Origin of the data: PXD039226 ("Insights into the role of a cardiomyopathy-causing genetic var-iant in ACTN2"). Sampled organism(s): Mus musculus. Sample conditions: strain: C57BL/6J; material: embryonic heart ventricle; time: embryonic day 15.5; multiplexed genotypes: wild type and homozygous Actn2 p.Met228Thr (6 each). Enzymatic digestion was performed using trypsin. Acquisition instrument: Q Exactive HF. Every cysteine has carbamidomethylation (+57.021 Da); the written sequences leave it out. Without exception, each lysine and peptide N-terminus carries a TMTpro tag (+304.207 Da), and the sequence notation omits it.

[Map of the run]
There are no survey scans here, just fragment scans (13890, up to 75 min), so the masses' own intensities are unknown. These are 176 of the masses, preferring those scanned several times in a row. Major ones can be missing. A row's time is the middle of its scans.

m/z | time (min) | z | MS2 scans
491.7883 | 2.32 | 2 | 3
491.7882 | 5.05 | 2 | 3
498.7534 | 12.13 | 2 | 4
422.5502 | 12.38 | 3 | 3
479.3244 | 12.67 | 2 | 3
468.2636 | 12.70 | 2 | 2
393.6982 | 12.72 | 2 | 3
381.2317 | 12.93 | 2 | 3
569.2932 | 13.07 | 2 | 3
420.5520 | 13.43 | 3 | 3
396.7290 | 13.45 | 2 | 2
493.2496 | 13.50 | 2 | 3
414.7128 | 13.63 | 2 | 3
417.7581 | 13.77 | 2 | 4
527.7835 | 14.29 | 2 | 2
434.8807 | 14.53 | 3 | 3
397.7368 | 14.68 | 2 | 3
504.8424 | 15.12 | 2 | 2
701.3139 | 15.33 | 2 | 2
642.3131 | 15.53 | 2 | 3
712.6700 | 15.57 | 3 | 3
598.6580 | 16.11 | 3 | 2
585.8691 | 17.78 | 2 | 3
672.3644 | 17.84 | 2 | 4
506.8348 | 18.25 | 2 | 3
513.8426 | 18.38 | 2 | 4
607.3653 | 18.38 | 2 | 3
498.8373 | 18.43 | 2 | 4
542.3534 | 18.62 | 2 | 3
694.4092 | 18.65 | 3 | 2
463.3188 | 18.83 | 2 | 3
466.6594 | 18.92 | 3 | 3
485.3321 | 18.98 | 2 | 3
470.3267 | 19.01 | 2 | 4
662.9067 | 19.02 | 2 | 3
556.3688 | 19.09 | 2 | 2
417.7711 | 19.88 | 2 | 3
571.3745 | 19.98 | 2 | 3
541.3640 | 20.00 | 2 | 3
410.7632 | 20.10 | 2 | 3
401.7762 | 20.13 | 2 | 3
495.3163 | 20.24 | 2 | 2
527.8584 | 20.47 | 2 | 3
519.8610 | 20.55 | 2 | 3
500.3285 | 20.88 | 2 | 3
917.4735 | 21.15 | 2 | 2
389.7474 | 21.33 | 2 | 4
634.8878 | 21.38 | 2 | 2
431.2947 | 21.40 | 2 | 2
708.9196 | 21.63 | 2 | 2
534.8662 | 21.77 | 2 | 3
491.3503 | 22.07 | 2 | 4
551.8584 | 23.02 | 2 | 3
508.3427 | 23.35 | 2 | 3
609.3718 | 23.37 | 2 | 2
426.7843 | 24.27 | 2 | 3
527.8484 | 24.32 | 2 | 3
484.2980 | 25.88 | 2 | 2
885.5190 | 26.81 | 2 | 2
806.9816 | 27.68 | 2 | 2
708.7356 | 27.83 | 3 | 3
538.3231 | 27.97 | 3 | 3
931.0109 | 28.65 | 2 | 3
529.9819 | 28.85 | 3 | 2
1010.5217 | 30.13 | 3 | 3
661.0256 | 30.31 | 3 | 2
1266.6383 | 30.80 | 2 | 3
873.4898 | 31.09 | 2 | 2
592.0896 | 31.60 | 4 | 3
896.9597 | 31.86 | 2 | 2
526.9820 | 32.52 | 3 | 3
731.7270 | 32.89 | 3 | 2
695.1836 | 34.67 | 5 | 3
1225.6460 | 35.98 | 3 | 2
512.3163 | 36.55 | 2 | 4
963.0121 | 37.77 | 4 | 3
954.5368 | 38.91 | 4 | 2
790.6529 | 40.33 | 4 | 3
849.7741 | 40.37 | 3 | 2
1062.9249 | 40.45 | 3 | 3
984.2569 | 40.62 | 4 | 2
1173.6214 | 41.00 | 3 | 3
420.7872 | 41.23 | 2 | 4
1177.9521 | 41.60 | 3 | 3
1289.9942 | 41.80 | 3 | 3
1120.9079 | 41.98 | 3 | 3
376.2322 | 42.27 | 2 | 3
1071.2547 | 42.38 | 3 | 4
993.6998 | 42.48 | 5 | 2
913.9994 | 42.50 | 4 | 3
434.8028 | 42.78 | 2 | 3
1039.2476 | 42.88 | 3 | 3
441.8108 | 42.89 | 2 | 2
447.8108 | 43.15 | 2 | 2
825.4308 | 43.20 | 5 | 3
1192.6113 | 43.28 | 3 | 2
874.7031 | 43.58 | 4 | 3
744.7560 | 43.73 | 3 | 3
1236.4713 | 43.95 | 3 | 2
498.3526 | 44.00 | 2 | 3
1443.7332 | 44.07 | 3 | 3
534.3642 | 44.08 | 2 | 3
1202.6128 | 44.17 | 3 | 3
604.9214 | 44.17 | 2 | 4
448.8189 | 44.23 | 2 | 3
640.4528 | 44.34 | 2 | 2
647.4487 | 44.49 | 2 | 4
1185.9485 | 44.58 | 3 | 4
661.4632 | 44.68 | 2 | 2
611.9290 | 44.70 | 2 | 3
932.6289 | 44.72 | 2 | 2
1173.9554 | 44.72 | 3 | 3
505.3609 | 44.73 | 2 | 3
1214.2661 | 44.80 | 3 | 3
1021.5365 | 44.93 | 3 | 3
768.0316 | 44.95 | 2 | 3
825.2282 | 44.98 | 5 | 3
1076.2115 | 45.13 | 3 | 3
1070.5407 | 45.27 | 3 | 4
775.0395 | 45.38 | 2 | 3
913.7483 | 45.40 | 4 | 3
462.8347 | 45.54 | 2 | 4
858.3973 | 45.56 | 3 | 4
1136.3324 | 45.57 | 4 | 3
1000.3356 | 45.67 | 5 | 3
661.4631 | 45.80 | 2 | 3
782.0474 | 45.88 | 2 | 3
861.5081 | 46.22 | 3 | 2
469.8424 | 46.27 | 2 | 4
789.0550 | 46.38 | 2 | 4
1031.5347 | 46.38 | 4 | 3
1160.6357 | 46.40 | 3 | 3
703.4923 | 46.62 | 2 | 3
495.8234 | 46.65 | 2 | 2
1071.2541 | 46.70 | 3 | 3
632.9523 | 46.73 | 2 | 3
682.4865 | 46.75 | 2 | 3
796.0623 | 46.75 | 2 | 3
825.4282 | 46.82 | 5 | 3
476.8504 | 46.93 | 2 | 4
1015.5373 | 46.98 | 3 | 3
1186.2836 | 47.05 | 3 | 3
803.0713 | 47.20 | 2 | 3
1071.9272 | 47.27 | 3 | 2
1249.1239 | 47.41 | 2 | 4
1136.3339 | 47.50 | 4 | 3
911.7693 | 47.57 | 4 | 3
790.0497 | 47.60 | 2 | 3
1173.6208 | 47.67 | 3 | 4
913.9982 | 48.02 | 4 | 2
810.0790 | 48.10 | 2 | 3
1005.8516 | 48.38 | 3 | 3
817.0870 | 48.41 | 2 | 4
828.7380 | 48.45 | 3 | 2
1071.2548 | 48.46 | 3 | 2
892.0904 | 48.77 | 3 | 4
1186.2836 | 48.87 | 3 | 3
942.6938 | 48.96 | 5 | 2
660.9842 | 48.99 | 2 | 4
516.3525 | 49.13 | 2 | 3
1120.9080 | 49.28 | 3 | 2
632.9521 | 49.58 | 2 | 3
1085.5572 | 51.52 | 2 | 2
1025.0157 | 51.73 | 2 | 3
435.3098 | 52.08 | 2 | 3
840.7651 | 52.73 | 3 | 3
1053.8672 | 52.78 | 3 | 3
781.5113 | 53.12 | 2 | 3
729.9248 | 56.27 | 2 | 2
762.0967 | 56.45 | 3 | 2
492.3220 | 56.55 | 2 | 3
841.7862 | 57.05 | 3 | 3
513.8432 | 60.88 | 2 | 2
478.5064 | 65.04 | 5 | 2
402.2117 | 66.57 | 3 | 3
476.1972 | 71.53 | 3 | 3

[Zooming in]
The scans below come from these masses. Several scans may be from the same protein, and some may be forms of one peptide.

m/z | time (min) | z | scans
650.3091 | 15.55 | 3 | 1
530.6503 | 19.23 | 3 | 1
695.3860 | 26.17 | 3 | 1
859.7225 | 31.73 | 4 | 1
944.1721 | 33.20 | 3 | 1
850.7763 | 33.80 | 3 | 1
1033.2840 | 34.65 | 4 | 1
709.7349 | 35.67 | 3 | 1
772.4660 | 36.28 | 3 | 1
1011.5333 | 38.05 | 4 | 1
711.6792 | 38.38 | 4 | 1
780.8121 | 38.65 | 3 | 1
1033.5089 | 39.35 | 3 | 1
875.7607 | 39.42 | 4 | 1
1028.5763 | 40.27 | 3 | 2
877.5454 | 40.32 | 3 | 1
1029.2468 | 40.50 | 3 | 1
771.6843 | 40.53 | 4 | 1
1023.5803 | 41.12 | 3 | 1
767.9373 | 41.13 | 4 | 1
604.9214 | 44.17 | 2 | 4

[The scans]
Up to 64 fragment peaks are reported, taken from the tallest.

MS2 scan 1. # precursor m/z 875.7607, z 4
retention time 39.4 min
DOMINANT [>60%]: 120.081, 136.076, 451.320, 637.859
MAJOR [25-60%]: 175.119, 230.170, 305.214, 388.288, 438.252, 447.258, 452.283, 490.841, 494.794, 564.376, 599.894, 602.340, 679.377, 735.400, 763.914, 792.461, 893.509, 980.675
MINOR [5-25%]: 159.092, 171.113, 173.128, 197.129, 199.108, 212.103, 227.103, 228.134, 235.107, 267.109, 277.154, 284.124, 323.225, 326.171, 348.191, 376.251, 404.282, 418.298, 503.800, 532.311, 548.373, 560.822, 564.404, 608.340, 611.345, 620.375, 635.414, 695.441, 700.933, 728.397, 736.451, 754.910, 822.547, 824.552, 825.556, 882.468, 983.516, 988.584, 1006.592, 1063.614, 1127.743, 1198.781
Peptide: ATMALTLGGTAYAIYLLAMAAFPKK
Conf.: very strong
Labelled peaks: y1 451.32; y3 980.68; y3(2+) 490.84; y4 1127.74; y4(2+) 564.38; y5 1198.78; y5(2+) 599.89; y6(2+) 635.41; y7(2+) 700.93; y8(2+) 736.45; b1 376.25; b3 608.34; b4 679.38; b5 792.46; b6 893.51; b7 1006.59; b8 1063.61; b7-H2O 988.58; internal-LG 171.11; internal-LGG 228.13; internal-AY 235.11; internal-IY 277.15; internal-YAI 348.19; immonium F 120.08; immonium Y 136.08; cleaved tag 305.21
Likely interfering peptide: FPADFTPEVHEAWDKFMSILSSILTEKYR [z=5] - y1 175.12; b3 620.38; b4 735.40; b5 882.47; b6 983.52

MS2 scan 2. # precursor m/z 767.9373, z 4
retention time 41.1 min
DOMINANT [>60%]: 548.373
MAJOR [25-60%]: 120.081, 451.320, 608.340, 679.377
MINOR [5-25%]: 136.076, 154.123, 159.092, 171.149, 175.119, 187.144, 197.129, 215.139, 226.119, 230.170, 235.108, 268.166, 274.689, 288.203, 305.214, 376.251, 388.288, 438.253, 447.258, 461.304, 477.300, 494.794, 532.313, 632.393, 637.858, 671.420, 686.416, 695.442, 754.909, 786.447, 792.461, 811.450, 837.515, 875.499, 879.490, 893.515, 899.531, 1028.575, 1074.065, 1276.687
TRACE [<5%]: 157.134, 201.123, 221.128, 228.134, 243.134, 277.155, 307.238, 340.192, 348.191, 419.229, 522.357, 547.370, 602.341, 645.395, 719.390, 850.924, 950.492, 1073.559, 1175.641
Peptide: ATMALTLGGTAYAIYLLAMAAFPK with an M+1 precursor
Conf.: strong
Labelled peaks: y1 451.32; y2 548.37; y2(2+) 274.69; y3 695.44; y5 837.52; b1 376.25; b2 477.30; b3 608.34; b4 679.38; b5 792.46; b6 893.52; b6-H2O 875.50; internal-LT-CO 187.14; internal-LT-H2O 197.13; internal-LT 215.14; internal-LGG 228.13; internal-AY 235.11; internal-IY 277.16; internal-YAI 348.19; internal-AYAI 419.23; immonium F 120.08; immonium Y 136.08; cleaved tag 305.21

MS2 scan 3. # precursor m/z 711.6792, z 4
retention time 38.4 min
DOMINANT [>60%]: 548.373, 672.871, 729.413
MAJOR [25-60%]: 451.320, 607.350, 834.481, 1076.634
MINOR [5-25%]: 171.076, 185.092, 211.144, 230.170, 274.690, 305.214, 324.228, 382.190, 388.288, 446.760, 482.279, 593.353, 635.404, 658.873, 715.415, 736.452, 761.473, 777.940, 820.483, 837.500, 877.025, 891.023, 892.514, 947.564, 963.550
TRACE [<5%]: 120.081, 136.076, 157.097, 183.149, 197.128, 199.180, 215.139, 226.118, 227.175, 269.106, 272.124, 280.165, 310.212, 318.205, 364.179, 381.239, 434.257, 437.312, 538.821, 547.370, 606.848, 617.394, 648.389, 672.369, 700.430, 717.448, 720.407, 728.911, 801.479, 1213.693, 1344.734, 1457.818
Peptide: ELTLMALHMIPLILLTTSPK
Conf.: very strong
Labelled peaks: y1 451.32; y2 548.37; y2(2+) 274.69; y3 635.40; y3(2+) 318.21; y4 736.45; y5 837.50; b1 434.26; b3 648.39; b4 761.47; b5 892.51; b6 963.55; b7 1076.63; b8 1213.69; b8(2+) 607.35; b9 1344.73; b9(2+) 672.87; b10 1457.82; b10(2+) 729.41; b11(2+) 777.94; b12(2+) 834.48; b13(2+) 891.02; b14(2+) 947.56; y3-H2O 617.39; b10-H2O(2+) 720.41; internal-SP-CO 157.10; internal-IP-CO 183.15; internal-SP 185.09; internal-LT-H2O 197.13; internal-LI-CO 199.18; internal-IP 211.14; internal-LT 215.14; internal-LI 227.18; internal-HM 269.11; internal-IPL 324.23; internal-LHM 382.19; internal-IPLI 437.31; cleaved tag 305.21

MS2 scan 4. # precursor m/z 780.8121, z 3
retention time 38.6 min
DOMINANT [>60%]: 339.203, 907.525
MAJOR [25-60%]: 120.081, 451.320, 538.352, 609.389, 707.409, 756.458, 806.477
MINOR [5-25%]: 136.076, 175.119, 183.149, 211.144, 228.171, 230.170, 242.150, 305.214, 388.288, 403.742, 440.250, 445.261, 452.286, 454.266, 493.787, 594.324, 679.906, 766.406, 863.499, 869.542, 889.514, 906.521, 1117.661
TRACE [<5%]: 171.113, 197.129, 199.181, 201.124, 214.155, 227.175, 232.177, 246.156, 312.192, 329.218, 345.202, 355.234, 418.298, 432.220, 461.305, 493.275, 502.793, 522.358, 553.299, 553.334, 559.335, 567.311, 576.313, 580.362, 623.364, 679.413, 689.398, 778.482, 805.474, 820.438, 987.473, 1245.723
Peptide: GMTLVTPLQLLLFASK
Conf.: very strong
Labelled peaks: y1 451.32; y2 538.35; y3 609.39; y4 756.46; y5 869.54; b2 493.28; b3 594.32; b4 707.41; b5 806.48; b6 907.53; b8 1117.66; b9 1245.72; b3-H2O 576.31; b4-H2O 689.40; b6-H2O 889.51; a4 679.41; a5 778.48; internal-PL-CO 183.15; internal-LL-CO 199.18; internal-VT 201.12; internal-PL 211.14; internal-LQ-CO 214.16; internal-LL 227.18; internal-LQ 242.15; internal-TPL 312.19; internal-PLQ 339.20; internal-LQL 355.23; internal-TPLQ 440.25; internal-PLQL 452.29; immonium F 120.08; cleaved tag 305.21

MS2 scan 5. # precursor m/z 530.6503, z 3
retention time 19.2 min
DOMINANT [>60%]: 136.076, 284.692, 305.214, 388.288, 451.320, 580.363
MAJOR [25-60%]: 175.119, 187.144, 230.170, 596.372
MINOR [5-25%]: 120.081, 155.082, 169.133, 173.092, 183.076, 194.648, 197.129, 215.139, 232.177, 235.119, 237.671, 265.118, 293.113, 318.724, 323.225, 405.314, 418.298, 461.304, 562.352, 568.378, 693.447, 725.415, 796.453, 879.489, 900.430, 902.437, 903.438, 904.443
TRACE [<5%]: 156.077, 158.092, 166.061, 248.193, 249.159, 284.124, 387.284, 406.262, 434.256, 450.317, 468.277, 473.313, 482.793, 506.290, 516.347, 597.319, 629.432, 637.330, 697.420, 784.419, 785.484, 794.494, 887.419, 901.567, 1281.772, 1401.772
Peptide: no confident match

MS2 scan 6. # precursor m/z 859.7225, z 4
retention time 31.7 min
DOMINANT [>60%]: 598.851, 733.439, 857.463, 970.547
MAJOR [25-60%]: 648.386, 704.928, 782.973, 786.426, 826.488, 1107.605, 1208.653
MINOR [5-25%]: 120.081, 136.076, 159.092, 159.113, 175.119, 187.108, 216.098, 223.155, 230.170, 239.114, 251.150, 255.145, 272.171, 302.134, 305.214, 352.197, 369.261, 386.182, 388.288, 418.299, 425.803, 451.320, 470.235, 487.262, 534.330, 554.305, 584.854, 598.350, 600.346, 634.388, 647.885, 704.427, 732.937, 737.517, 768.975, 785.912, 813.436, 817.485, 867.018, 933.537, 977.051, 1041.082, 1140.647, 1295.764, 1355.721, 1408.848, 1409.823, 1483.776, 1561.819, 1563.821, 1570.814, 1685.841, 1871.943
Peptide: KLGCEVLGVSVDSQFTHLAWINTPR
Conf.: very strong
Labelled peaks: y1 175.12; y2 272.17; y4 487.26; y5 600.35; y6 786.43; y7 857.46; y8 970.55; y9 1107.61; y9(2+) 554.31; y10 1208.65; y11 1355.72; y12 1483.78; y13 1570.81; y13(2+) 785.91; y14 1685.84; y16 1871.94; b1 737.52; b1(2+) 369.26; b2(2+) 425.80; b4(2+) 534.33; b5(2+) 598.85; b6 1295.76; b6(2+) 648.39; b7 1408.85; b7(2+) 704.93; b8(2+) 733.44; b9(2+) 782.97; b10(2+) 826.49; b12(2+) 933.54; b13(2+) 977.05; b14(2+) 1041.08; y2-NH3 255.15; y4-NH3 470.24; b10-H2O(2+) 817.49; b11-H2O(2+) 867.02; internal-VS-CO 159.11; internal-VS 187.11; internal-SQ 216.10; internal-HL-CO 223.16; internal-TH 239.11; internal-HL 251.15; internal-SVD 302.13; internal-THL 352.20; internal-FTH 386.18; immonium F 120.08; immonium W 159.09; cleaved tag 305.21

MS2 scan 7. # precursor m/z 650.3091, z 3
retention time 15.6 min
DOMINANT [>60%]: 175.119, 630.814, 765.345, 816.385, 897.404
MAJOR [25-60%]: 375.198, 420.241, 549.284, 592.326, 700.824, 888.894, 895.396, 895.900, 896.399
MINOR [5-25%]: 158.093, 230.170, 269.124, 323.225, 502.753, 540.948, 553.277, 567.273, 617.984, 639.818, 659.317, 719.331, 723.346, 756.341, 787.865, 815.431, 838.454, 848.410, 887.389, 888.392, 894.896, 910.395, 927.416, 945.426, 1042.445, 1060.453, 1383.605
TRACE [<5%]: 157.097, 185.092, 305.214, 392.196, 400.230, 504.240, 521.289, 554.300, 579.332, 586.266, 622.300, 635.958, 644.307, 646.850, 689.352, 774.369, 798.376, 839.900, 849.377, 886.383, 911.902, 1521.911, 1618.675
Peptide: DEPSRDEPSQEAER
Conf.: very strong
Labelled peaks: y1 175.12; y3 375.20; y4 504.24; y6 719.33; y7 816.39; y8 945.43; y9 1060.45; y12(2+) 700.82; y13(2+) 765.35; b1 420.24; b2 549.28; b6(2+) 502.75; b7(2+) 567.27; b9(2+) 659.32; b10(2+) 723.35; b11(2+) 787.87; y1-NH3 158.09; y7-H2O 798.38; y8-H2O 927.42; y9-H2O 1042.45; y12-NH3 1383.61; y13-H2O(2+) 756.34; a2 521.29; precursor-H2O(3+) 644.31; internal-PS-CO 157.10; internal-PS 185.09; cleaved tag 305.21

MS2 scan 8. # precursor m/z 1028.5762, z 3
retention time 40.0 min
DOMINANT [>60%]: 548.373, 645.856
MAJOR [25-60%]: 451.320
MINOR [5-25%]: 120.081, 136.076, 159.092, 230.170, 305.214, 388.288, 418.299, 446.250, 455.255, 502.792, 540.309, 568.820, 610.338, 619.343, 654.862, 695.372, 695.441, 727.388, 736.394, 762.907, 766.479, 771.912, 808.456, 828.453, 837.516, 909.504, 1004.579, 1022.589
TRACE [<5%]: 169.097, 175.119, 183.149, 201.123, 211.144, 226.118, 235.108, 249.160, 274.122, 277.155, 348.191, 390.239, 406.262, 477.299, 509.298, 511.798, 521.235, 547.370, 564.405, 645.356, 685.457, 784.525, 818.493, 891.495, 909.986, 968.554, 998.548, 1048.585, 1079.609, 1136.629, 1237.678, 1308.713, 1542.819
Peptide: ATM(+15.99)ALTLGGTAYAIYLLAMAAFPK
Conf.: very strong
Labelled peaks: y1 451.32; y2 548.37; y3 695.44; y4 766.48; y5 837.52; y6 968.55; b2 477.30; b4 695.37; b5 808.46; b6 909.50; b7 1022.59; b8 1079.61; b9 1136.63; b10 1237.68; b11 1308.71; b13 1542.82; b6-H2O 891.50; b7-H2O 1004.58; internal-AY 235.11; internal-IY-CO 249.16; internal-AMA 274.12; internal-IY 277.16; internal-YAI 348.19; internal-IYL 390.24; immonium F 120.08; immonium Y 136.08; cleaved tag 305.21

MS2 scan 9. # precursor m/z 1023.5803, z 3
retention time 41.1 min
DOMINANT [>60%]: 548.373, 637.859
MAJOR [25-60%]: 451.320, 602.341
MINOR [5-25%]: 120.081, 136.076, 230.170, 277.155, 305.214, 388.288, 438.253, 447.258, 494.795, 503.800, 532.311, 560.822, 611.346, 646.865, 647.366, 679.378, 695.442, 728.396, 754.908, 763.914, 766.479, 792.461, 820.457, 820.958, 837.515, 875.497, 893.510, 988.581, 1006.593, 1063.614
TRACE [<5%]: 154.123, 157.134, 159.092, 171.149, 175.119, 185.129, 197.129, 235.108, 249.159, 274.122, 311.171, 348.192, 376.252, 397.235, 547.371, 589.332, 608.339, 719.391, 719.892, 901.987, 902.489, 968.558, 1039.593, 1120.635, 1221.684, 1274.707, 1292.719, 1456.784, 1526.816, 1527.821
Peptide: ATMALTLGGTAYAIYLLAMAAFPK with an M+1 precursor
Conf.: very strong
Labelled peaks: y1 451.32; y2 548.37; y3 695.44; y4 766.48; y5 837.52; y6 968.56; y7 1039.59; b1 376.25; b3 608.34; b4 679.38; b5 792.46; b6 893.51; b7 1006.59; b8 1063.61; b9 1120.64; b10 1221.68; b11 1292.72; b13 1526.82; b6-H2O 875.50; b7-H2O 988.58; b11-H2O 1274.71; internal-AL-CO 157.13; internal-AL 185.13; internal-AY 235.11; internal-IY-CO 249.16; internal-AMA 274.12; internal-IY 277.16; internal-YAI 348.19; immonium F 120.08; immonium Y 136.08; cleaved tag 305.21; b13 13C 1527.82

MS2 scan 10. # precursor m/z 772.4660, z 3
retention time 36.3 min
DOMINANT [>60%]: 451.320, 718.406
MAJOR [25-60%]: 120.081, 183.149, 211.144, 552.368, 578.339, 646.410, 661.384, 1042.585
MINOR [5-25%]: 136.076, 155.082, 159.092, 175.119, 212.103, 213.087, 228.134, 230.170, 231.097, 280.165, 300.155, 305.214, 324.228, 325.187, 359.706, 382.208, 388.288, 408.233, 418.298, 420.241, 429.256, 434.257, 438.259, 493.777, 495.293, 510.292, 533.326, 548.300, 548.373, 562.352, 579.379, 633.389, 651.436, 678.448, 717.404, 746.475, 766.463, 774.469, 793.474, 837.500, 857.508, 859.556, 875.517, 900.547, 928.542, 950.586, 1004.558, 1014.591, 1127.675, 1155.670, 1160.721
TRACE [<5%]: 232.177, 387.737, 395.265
Peptide: EGGLGPLNIPLLADVTK
Conf.: very strong
Labelled peaks: y1 451.32; y2 552.37; y3 651.44; y4 766.46; y5 837.50; y6 950.59; y8 1160.72; b1 434.26; b3 548.30; b4 661.38; b5 718.41; b7 928.54; b8 1042.59; b9 1155.67; a4 633.39; a7 900.55; a8 1014.59; a9 1127.68; internal-GP 155.08; internal-PL-CO 183.15; internal-PL 211.14; internal-LN 228.13; internal-LAD 300.16; internal-IPL 324.23; internal-PLN 325.19; internal-GPLN 382.21; internal-PLLA 395.27; internal-PLLAD 510.29; cleaved tag 305.21

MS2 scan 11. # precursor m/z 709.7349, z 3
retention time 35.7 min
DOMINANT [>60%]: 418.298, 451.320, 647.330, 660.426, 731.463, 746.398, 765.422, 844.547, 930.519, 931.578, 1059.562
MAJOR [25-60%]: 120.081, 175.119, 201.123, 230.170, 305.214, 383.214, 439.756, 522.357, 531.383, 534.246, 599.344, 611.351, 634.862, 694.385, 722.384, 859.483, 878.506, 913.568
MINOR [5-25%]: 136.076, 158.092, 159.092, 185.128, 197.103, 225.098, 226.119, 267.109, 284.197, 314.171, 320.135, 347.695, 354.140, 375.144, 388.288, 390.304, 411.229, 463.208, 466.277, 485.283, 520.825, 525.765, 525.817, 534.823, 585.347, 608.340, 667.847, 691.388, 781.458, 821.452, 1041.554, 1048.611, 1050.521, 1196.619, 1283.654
Peptide: LIEALSHEAIVLAACGR
Conf.: very strong
Labelled peaks: y1 175.12; y4 463.21; y5 534.25; y6 647.33; y7 746.40; y8 859.48; y9 930.52; y10 1059.56; y11 1196.62; y12 1283.65; b1 418.30; b2 531.38; b3 660.43; b4 731.46; b5 844.55; b6 931.58; b7(2+) 534.82; b8(2+) 599.34; b9(2+) 634.86; y1-NH3 158.09; y3-NH3 375.14; y10-H2O 1041.55; b6-H2O 913.57; b7-H2O(2+) 525.82; a1 390.30; internal-AL 185.13; internal-SH-CO 197.10; internal-LS 201.12; internal-SH 225.10; internal-HE 267.11; internal-AIV 284.20; internal-IEA 314.17; internal-SHE 354.14; cleaved tag 305.21

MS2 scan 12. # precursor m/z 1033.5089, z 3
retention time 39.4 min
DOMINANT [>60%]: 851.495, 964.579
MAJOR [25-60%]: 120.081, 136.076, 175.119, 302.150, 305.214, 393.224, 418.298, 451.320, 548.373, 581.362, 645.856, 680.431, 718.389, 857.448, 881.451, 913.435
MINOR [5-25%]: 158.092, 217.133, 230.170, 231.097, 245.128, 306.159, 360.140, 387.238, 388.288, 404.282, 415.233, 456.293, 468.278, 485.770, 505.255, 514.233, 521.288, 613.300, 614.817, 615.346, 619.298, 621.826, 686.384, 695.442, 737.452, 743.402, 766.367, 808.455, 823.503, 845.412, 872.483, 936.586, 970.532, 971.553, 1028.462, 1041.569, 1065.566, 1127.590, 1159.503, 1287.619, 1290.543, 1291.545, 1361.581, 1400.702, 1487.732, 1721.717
Peptide: LYVGNIPFGITEEAMMDFFNAQMR
Conf.: very strong
Labelled peaks: y1 175.12; y2 306.16; y4 505.26; y5 619.30; y6 766.37; y7 913.44; y8 1028.46; y9 1159.50; y10 1290.54; y11 1361.58; b1 418.30; b2 581.36; b3 680.43; b4 737.45; b5 851.50; b6 964.58; y1-NH3 158.09; a5 823.50; a6 936.59; internal-PF-CO 217.13; internal-TE 231.10; internal-PF 245.13; internal-PFG 302.15; internal-TEE 360.14; internal-IPFG 415.23; immonium F 120.08; immonium Y 136.08; cleaved tag 305.21; y10 13C 1291.55

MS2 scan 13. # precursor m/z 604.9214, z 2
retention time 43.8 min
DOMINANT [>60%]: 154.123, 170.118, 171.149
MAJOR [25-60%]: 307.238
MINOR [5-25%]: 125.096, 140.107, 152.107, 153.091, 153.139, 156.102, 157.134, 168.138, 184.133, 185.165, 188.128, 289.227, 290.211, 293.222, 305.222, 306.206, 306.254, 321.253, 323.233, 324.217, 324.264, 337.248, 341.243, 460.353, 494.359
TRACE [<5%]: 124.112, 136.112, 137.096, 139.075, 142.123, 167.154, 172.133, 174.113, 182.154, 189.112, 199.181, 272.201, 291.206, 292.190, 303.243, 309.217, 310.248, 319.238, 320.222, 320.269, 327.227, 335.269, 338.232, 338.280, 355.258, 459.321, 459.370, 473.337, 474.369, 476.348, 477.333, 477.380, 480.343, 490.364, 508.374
Peptide: none found

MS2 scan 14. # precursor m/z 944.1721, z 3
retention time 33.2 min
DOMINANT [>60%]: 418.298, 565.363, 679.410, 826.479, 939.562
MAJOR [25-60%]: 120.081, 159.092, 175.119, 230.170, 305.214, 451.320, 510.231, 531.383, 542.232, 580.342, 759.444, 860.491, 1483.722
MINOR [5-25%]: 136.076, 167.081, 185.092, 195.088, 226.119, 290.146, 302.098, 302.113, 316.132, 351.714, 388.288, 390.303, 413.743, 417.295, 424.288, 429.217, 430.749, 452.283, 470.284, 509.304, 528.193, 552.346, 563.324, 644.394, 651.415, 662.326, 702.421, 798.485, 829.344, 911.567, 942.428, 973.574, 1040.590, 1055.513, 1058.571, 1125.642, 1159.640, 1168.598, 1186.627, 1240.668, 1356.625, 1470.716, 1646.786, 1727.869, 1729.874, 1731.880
Peptide: FGAVFLWDTGSSVGEITGHNK
Conf.: very strong
Labelled peaks: y1 451.32; y2 565.36; y3 702.42; y3(2+) 351.71; y4 759.44; y5 860.49; y5(2+) 430.75; y6 973.57; y8 1159.64; b1 452.28; b2 509.30; b3 580.34; b4 679.41; b5 826.48; b6 939.56; b7 1125.64; b8 1240.67; a1 424.29; a3 552.35; a4 651.42; a5 798.49; a6 911.57; internal-GH 195.09; internal-WD 302.11; immonium F 120.08; immonium W 159.09; cleaved tag 305.21

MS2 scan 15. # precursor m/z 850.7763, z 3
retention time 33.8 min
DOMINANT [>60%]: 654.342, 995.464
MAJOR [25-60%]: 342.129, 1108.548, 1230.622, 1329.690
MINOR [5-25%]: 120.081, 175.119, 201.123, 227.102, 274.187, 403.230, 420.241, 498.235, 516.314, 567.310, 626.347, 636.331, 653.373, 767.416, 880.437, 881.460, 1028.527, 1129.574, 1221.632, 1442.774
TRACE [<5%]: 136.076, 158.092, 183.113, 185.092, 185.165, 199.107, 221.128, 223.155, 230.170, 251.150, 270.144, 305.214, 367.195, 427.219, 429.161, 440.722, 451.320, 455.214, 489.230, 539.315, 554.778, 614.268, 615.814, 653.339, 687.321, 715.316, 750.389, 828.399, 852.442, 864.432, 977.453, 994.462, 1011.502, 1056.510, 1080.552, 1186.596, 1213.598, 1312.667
Peptide: DFSPEDIIVTTFNNHIEVR
Conf.: very strong
Labelled peaks: y1 175.12; y2 274.19; y3 403.23; y4 516.31; y5 653.37; y6 767.42; y7 881.46; y8 1028.53; y9 1129.57; y10 1230.62; y10(2+) 615.81; y11 1329.69; y12 1442.77; b1 420.24; b2 567.31; b3 654.34; b5 880.44; b6 995.46; b7 1108.55; b8 1221.63; y1-NH3 158.09; y6-NH3 750.39; y7-NH3 864.43; y8-NH3 1011.50; y10-NH3 1213.60; y11-NH3 1312.67; b3-H2O 636.33; b6-H2O 977.45; a2 539.32; a3 626.35; a5 852.44; a7 1080.55; internal-VT-H2O 183.11; internal-SP 185.09; internal-PE-CO 199.11; internal-VT 201.12; internal-HI-CO 223.16; internal-PE 227.10; internal-HI 251.15; internal-PED 342.13; internal-SPED 429.16; internal-PEDI 455.21; immonium F 120.08; cleaved tag 305.21

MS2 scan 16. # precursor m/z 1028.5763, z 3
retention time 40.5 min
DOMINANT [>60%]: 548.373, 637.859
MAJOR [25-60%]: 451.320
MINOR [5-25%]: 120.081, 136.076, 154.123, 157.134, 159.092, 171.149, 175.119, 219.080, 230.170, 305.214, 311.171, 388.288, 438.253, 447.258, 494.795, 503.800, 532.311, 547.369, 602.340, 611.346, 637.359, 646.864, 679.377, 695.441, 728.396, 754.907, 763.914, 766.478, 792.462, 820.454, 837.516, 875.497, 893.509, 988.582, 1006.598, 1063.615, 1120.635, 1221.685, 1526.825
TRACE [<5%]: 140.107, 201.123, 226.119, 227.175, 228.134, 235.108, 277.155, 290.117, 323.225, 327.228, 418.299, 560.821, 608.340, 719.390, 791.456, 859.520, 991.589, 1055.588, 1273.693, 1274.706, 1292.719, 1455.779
The same precursor as scan 8. A modification may sit on another residue here, which would move the fragments between the two sites. Recurring here: scan 8's y1, y2, y3, y4 and y5.
Peptide: ATMALTLGGTAYAIYLLAM(+15.99)AAFPK
Conf.: very strong
Labelled peaks: y1 451.32; y2 548.37; y3 695.44; y4 766.48; y5 837.52; y7 1055.59; b3 608.34; b4 679.38; b5 792.46; b6 893.51; b7 1006.60; b8 1063.62; b9 1120.64; b10 1221.69; b11 1292.72; b12 1455.78; b13 1526.83; y7-CH4SO 991.59; b6-H2O 875.50; b7-H2O 988.58; b11-H2O 1274.71; internal-AM(+15.99) 219.08; internal-LL 227.18; internal-LGG 228.13; internal-AY 235.11; internal-IY 277.16; internal-AM(+15.99)A 290.12; immonium F 120.08; immonium Y 136.08; cleaved tag 305.21

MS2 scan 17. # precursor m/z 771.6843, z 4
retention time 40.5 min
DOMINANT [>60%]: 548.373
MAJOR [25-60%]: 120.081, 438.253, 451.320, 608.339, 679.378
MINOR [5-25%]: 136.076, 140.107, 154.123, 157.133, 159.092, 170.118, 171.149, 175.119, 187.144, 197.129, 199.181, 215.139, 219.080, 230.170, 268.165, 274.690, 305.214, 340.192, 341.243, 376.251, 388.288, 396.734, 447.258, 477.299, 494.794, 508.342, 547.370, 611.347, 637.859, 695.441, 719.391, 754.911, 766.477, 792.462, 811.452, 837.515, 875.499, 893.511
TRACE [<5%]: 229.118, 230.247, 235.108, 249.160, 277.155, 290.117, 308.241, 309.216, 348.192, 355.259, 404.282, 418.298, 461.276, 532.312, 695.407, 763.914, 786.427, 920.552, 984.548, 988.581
The same neutral mass as scan 16, in a different charge state and at about the same time. The peaks in common include that scan's b4, b5, b6, y1, y2, y3, y4 and y5.
Peptide: ATMALTLGGTAYAIYLLAM(+15.99)AAFPK
Conf.: very strong
Labelled peaks: y1 451.32; y2 548.37; y2(2+) 274.69; y3 695.44; y4 766.48; y5 837.52; y6 984.55; b1 376.25; b2 477.30; b3 608.34; b4 679.38; b5 792.46; b6 893.51; y6-CH4SO 920.55; b6-H2O 875.50; b7-H2O 988.58; internal-LT-CO 187.14; internal-LT-H2O 197.13; internal-LT 215.14; internal-AM(+15.99) 219.08; internal-AY 235.11; internal-IY-CO 249.16; internal-IY 277.16; internal-AM(+15.99)A 290.12; internal-YAI 348.19; internal-AIYL 461.28; immonium F 120.08; immonium Y 136.08; cleaved tag 305.21

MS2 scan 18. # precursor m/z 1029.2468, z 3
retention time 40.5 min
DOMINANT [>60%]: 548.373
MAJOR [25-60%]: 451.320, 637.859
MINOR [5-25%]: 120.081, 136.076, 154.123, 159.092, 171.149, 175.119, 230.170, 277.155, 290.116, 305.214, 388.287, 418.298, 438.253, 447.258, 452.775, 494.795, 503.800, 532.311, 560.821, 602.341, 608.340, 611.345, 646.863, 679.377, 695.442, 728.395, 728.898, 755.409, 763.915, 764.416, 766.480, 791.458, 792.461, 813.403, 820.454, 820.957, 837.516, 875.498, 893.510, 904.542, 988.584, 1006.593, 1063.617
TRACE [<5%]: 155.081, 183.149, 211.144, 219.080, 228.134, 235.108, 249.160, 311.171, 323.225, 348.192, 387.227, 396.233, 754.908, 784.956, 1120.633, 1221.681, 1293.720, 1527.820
Peptide: ATMALTLGGTAYAIYLLAM(+15.99)AAFPK with an M+2 precursor
Conf.: very strong
Labelled peaks: y1 451.32; y2 548.37; y3 695.44; y4 766.48; y5 837.52; b3 608.34; b4 679.38; b5 792.46; b6 893.51; b7 1006.59; b8 1063.62; b9 1120.63; b10 1221.68; b6-H2O 875.50; b7-H2O 988.58; internal-AM(+15.99) 219.08; internal-LGG 228.13; internal-AY 235.11; internal-IY-CO 249.16; internal-IY 277.16; internal-AM(+15.99)A 290.12; internal-YAI 348.19; immonium F 120.08; immonium Y 136.08; cleaved tag 305.21

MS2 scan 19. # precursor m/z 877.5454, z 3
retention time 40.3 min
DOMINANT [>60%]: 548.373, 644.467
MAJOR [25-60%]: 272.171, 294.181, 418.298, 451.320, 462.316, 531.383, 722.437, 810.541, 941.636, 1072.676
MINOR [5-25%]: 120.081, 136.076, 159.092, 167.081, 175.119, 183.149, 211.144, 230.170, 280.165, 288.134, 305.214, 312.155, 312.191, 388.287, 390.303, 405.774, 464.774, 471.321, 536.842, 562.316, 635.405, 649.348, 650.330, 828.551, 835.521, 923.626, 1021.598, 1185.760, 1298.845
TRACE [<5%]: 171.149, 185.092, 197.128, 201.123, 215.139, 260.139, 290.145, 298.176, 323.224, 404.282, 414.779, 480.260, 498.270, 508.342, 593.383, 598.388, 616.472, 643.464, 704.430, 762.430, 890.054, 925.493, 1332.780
Peptide: IILPSLMLLPLTWLSSPK
Conf.: very strong
Labelled peaks: y1 451.32; y2 548.37; y3 635.41; y4 722.44; y5 835.52; y6 1021.60; y9 1332.78; b1 418.30; b2 531.38; b3 644.47; b5 828.55; b6 941.64; b7 1072.68; b8 1185.76; b9 1298.85; y4-H2O 704.43; b5-H2O 810.54; b6-H2O 923.63; a1 390.30; a3 616.47; internal-PS-H2O 167.08; internal-LP-CO 183.15; internal-PS 185.09; internal-LT-H2O 197.13; internal-SL 201.12; internal-LP 211.14; internal-LT 215.14; internal-TW-CO 260.14; internal-LPS-H2O 280.17; internal-TW 288.13; internal-PLT-H2O 294.18; internal-LPS 298.18; internal-PLT 312.19; internal-PLTW 498.27; immonium W 159.09; cleaved tag 305.21

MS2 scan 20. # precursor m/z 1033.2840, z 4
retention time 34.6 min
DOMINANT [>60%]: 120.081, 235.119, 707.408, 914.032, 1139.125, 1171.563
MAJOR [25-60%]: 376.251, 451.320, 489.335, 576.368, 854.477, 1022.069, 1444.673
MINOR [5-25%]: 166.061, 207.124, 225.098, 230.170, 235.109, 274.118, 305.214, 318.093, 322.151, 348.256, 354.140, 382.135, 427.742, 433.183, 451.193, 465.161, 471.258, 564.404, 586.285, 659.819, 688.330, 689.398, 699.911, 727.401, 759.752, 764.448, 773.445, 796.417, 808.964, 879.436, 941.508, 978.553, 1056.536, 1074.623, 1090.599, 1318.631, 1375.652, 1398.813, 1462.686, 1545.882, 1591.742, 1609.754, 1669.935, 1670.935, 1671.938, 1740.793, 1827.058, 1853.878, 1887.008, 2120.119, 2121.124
Peptide: ALSMFSDDFGSFMLPHSEPLAFPARPGGQGNIK
Conf.: very strong
Labelled peaks: y1 451.32; y2 564.40; y8 1074.62; y11 1398.81; y11(2+) 699.91; y12 1545.88; y12(2+) 773.45; y13(2+) 808.96; y15 1827.06; y15(2+) 914.03; y16(2+) 978.55; y17(2+) 1022.07; y18(2+) 1090.60; y18(3+) 727.40; y19(2+) 1139.13; y19(3+) 759.75; b1 376.25; b2 489.34; b3 576.37; b4 707.41; b5 854.48; b6 941.51; b7 1056.54; b8 1171.56; b9 1318.63; b10 1375.65; b11 1462.69; b12 1609.75; b13 1740.79; b14 1853.88; b4-H2O 689.40; b11-H2O 1444.67; b12-H2O 1591.74; a1 348.26; internal-PH-CO 207.12; internal-HS 225.10; internal-FS 235.11; internal-PH 235.12; internal-SDD 318.09; internal-PHS 322.15; internal-HSE 354.14; internal-PHSE 451.19; internal-FSDD 465.16; immonium F 120.08; cleaved tag 305.21

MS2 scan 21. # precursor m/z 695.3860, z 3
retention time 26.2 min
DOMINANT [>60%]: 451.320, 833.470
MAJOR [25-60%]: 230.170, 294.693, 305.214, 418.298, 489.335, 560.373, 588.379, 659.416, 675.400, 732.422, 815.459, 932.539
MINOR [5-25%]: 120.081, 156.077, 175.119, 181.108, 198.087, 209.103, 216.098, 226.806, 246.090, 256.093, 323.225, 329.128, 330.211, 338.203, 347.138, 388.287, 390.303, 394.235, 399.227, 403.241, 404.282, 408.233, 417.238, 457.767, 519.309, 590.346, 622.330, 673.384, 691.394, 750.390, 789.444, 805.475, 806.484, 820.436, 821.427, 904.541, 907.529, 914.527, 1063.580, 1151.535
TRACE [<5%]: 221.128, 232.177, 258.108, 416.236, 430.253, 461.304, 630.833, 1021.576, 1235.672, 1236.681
Peptide: LAADGTVMNTFAHK
Conf.: very strong
Labelled peaks: y1 451.32; y2 588.38; y2(2+) 294.69; y3 659.42; y3(2+) 330.21; y4 806.48; y5 907.53; y6 1021.58; b1 418.30; b2 489.34; b3 560.37; b4 675.40; b5 732.42; b6 833.47; b7 932.54; b8 1063.58; b6-H2O 815.46; b7-H2O 914.53; a1 390.30; a6 805.48; a7 904.54; internal-AH-CO 181.11; internal-NT-H2O 198.09; internal-AH 209.10; internal-NT 216.10; internal-MN 246.09; internal-AAD 258.11; internal-MNT-H2O 329.13; internal-MNT 347.14; immonium F 120.08; cleaved tag 305.21
Likely interfering peptide: VDATEESDLAQQYGVR [z=3] - y1 175.12; b2 519.31; b3 590.35; y5 622.33; b4 691.39; y6 750.39; b5 820.44; y7 821.43; b8 1151.54

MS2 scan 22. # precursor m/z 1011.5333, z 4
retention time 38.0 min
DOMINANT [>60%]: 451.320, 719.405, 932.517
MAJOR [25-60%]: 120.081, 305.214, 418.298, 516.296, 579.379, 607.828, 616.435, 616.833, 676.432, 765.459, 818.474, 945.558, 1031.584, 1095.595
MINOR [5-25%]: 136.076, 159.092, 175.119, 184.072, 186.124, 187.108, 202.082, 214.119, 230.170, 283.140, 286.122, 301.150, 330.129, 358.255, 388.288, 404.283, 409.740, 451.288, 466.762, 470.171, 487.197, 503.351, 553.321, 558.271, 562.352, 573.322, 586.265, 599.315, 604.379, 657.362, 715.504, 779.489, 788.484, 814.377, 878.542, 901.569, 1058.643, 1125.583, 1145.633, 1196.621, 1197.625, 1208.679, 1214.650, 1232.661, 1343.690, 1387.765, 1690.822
Peptide: IWDVNVNSVVSTFPMGSNVLDQQLGCLWQK
Conf.: strong
Labelled peaks: y1 451.32; y2 579.38; y3 765.46; y4 878.54; y6 1095.60; y7 1208.68; b1 418.30; b2 604.38; b3 719.41; b4 818.47; b5 932.52; b6 1031.58; b7 1145.63; b8 1232.66; y2-NH3 562.35; b8-H2O 1214.65; internal-NS-H2O 184.07; internal-VN-CO 186.12; internal-SV 187.11; internal-NS 202.08; internal-VN 214.12; internal-VNS-H2O 283.14; internal-PMG 286.12; internal-VNS 301.15; internal-PMGSN 487.20; internal-PMGSNV 586.27; immonium F 120.08; immonium W 159.09; cleaved tag 305.21

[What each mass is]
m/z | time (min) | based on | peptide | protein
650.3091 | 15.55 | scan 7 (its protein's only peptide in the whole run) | DEPSRDEPSQEAER | Gemin5 (rests on one peptide)
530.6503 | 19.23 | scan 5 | unknown | -
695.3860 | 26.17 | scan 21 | LAADGTVMNTFAHK | Hspb7
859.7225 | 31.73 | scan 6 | KLGCEVLGVSVDSQFTHLAWINTPR | Prdx2
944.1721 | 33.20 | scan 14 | FGAVFLWDTGSSVGEITGHNK | Wdr1
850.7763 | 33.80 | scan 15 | DFSPEDIIVTTFNNHIEVR | Hspb7
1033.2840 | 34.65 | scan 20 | ALSMFSDDFGSFMLPHSEPLAFPARPGGQGNIK | Hspb7
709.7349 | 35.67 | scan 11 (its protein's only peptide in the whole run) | LIEALSHEAIVLAACGR | Rcc2 (rests on one peptide)
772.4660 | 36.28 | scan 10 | EGGLGPLNIPLLADVTK | Prdx2
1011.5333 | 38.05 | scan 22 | IWDVNVNSVVSTFPMGSNVLDQQLGCLWQK | Wdr1
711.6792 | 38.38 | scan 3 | ELTLMALHMIPLILLTTSPK | Mtnd4
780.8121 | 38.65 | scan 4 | GMTLVTPLQLLLFASK | Dhx9
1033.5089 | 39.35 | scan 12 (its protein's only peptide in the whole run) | LYVGNIPFGITEEAMMDFFNAQMR | U2af2 (rests on one peptide)
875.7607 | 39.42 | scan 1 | ATMALTLGGTAYAIYLLAMAAFPKK | Cox7a2
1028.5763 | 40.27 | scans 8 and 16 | ATMALTLGGTAYAIYLLAM(+15.99)AAFPK | Cox7a2
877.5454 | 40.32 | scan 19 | IILPSLMLLPLTWLSSPK | Mtnd4
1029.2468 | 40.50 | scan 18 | ATMALTLGGTAYAIYLLAM(+15.99)AAFPK with an M+2 precursor | Cox7a2
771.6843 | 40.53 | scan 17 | ATMALTLGGTAYAIYLLAM(+15.99)AAFPK | Cox7a2
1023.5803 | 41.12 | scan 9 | ATMALTLGGTAYAIYLLAMAAFPK with an M+1 precursor | Cox7a2
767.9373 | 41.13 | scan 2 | ATMALTLGGTAYAIYLLAMAAFPK with an M+1 precursor | Cox7a2
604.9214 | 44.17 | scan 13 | unknown | -

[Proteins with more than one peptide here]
- Scans 1, 2, 8, 9, 16, 17 and 18: 2 peptides of Cytochrome c oxidase subunit 7A2, mitochondrial (Cox7a2, P48771). These scans cover residues 57-81 of its 83 residues.
- Scans 3 and 19: 2 peptides of NADH-ubiquinone oxidoreductase chain 4 (Mtnd4, P03911). These scans cover residues 4-21 and 433-452 of its 459 residues.
- Scans 6 and 10: 2 peptides of Peroxiredoxin-2 (Prdx2, Q61171). These scans cover residues 67-91 and 93-109 of its 198 residues.
- Scans 14 and 22: 2 peptides of WD repeat-containing protein 1 (Wdr1, O88342). These scans cover residues 127-147 and 260-289 of its 606 residues.
- Scans 15, 20 and 21: 3 peptides of Heat shock protein beta-7 (Hspb7, P35385). These scans cover residues 43-75, 89-107 and 111-124 of its 169 residues.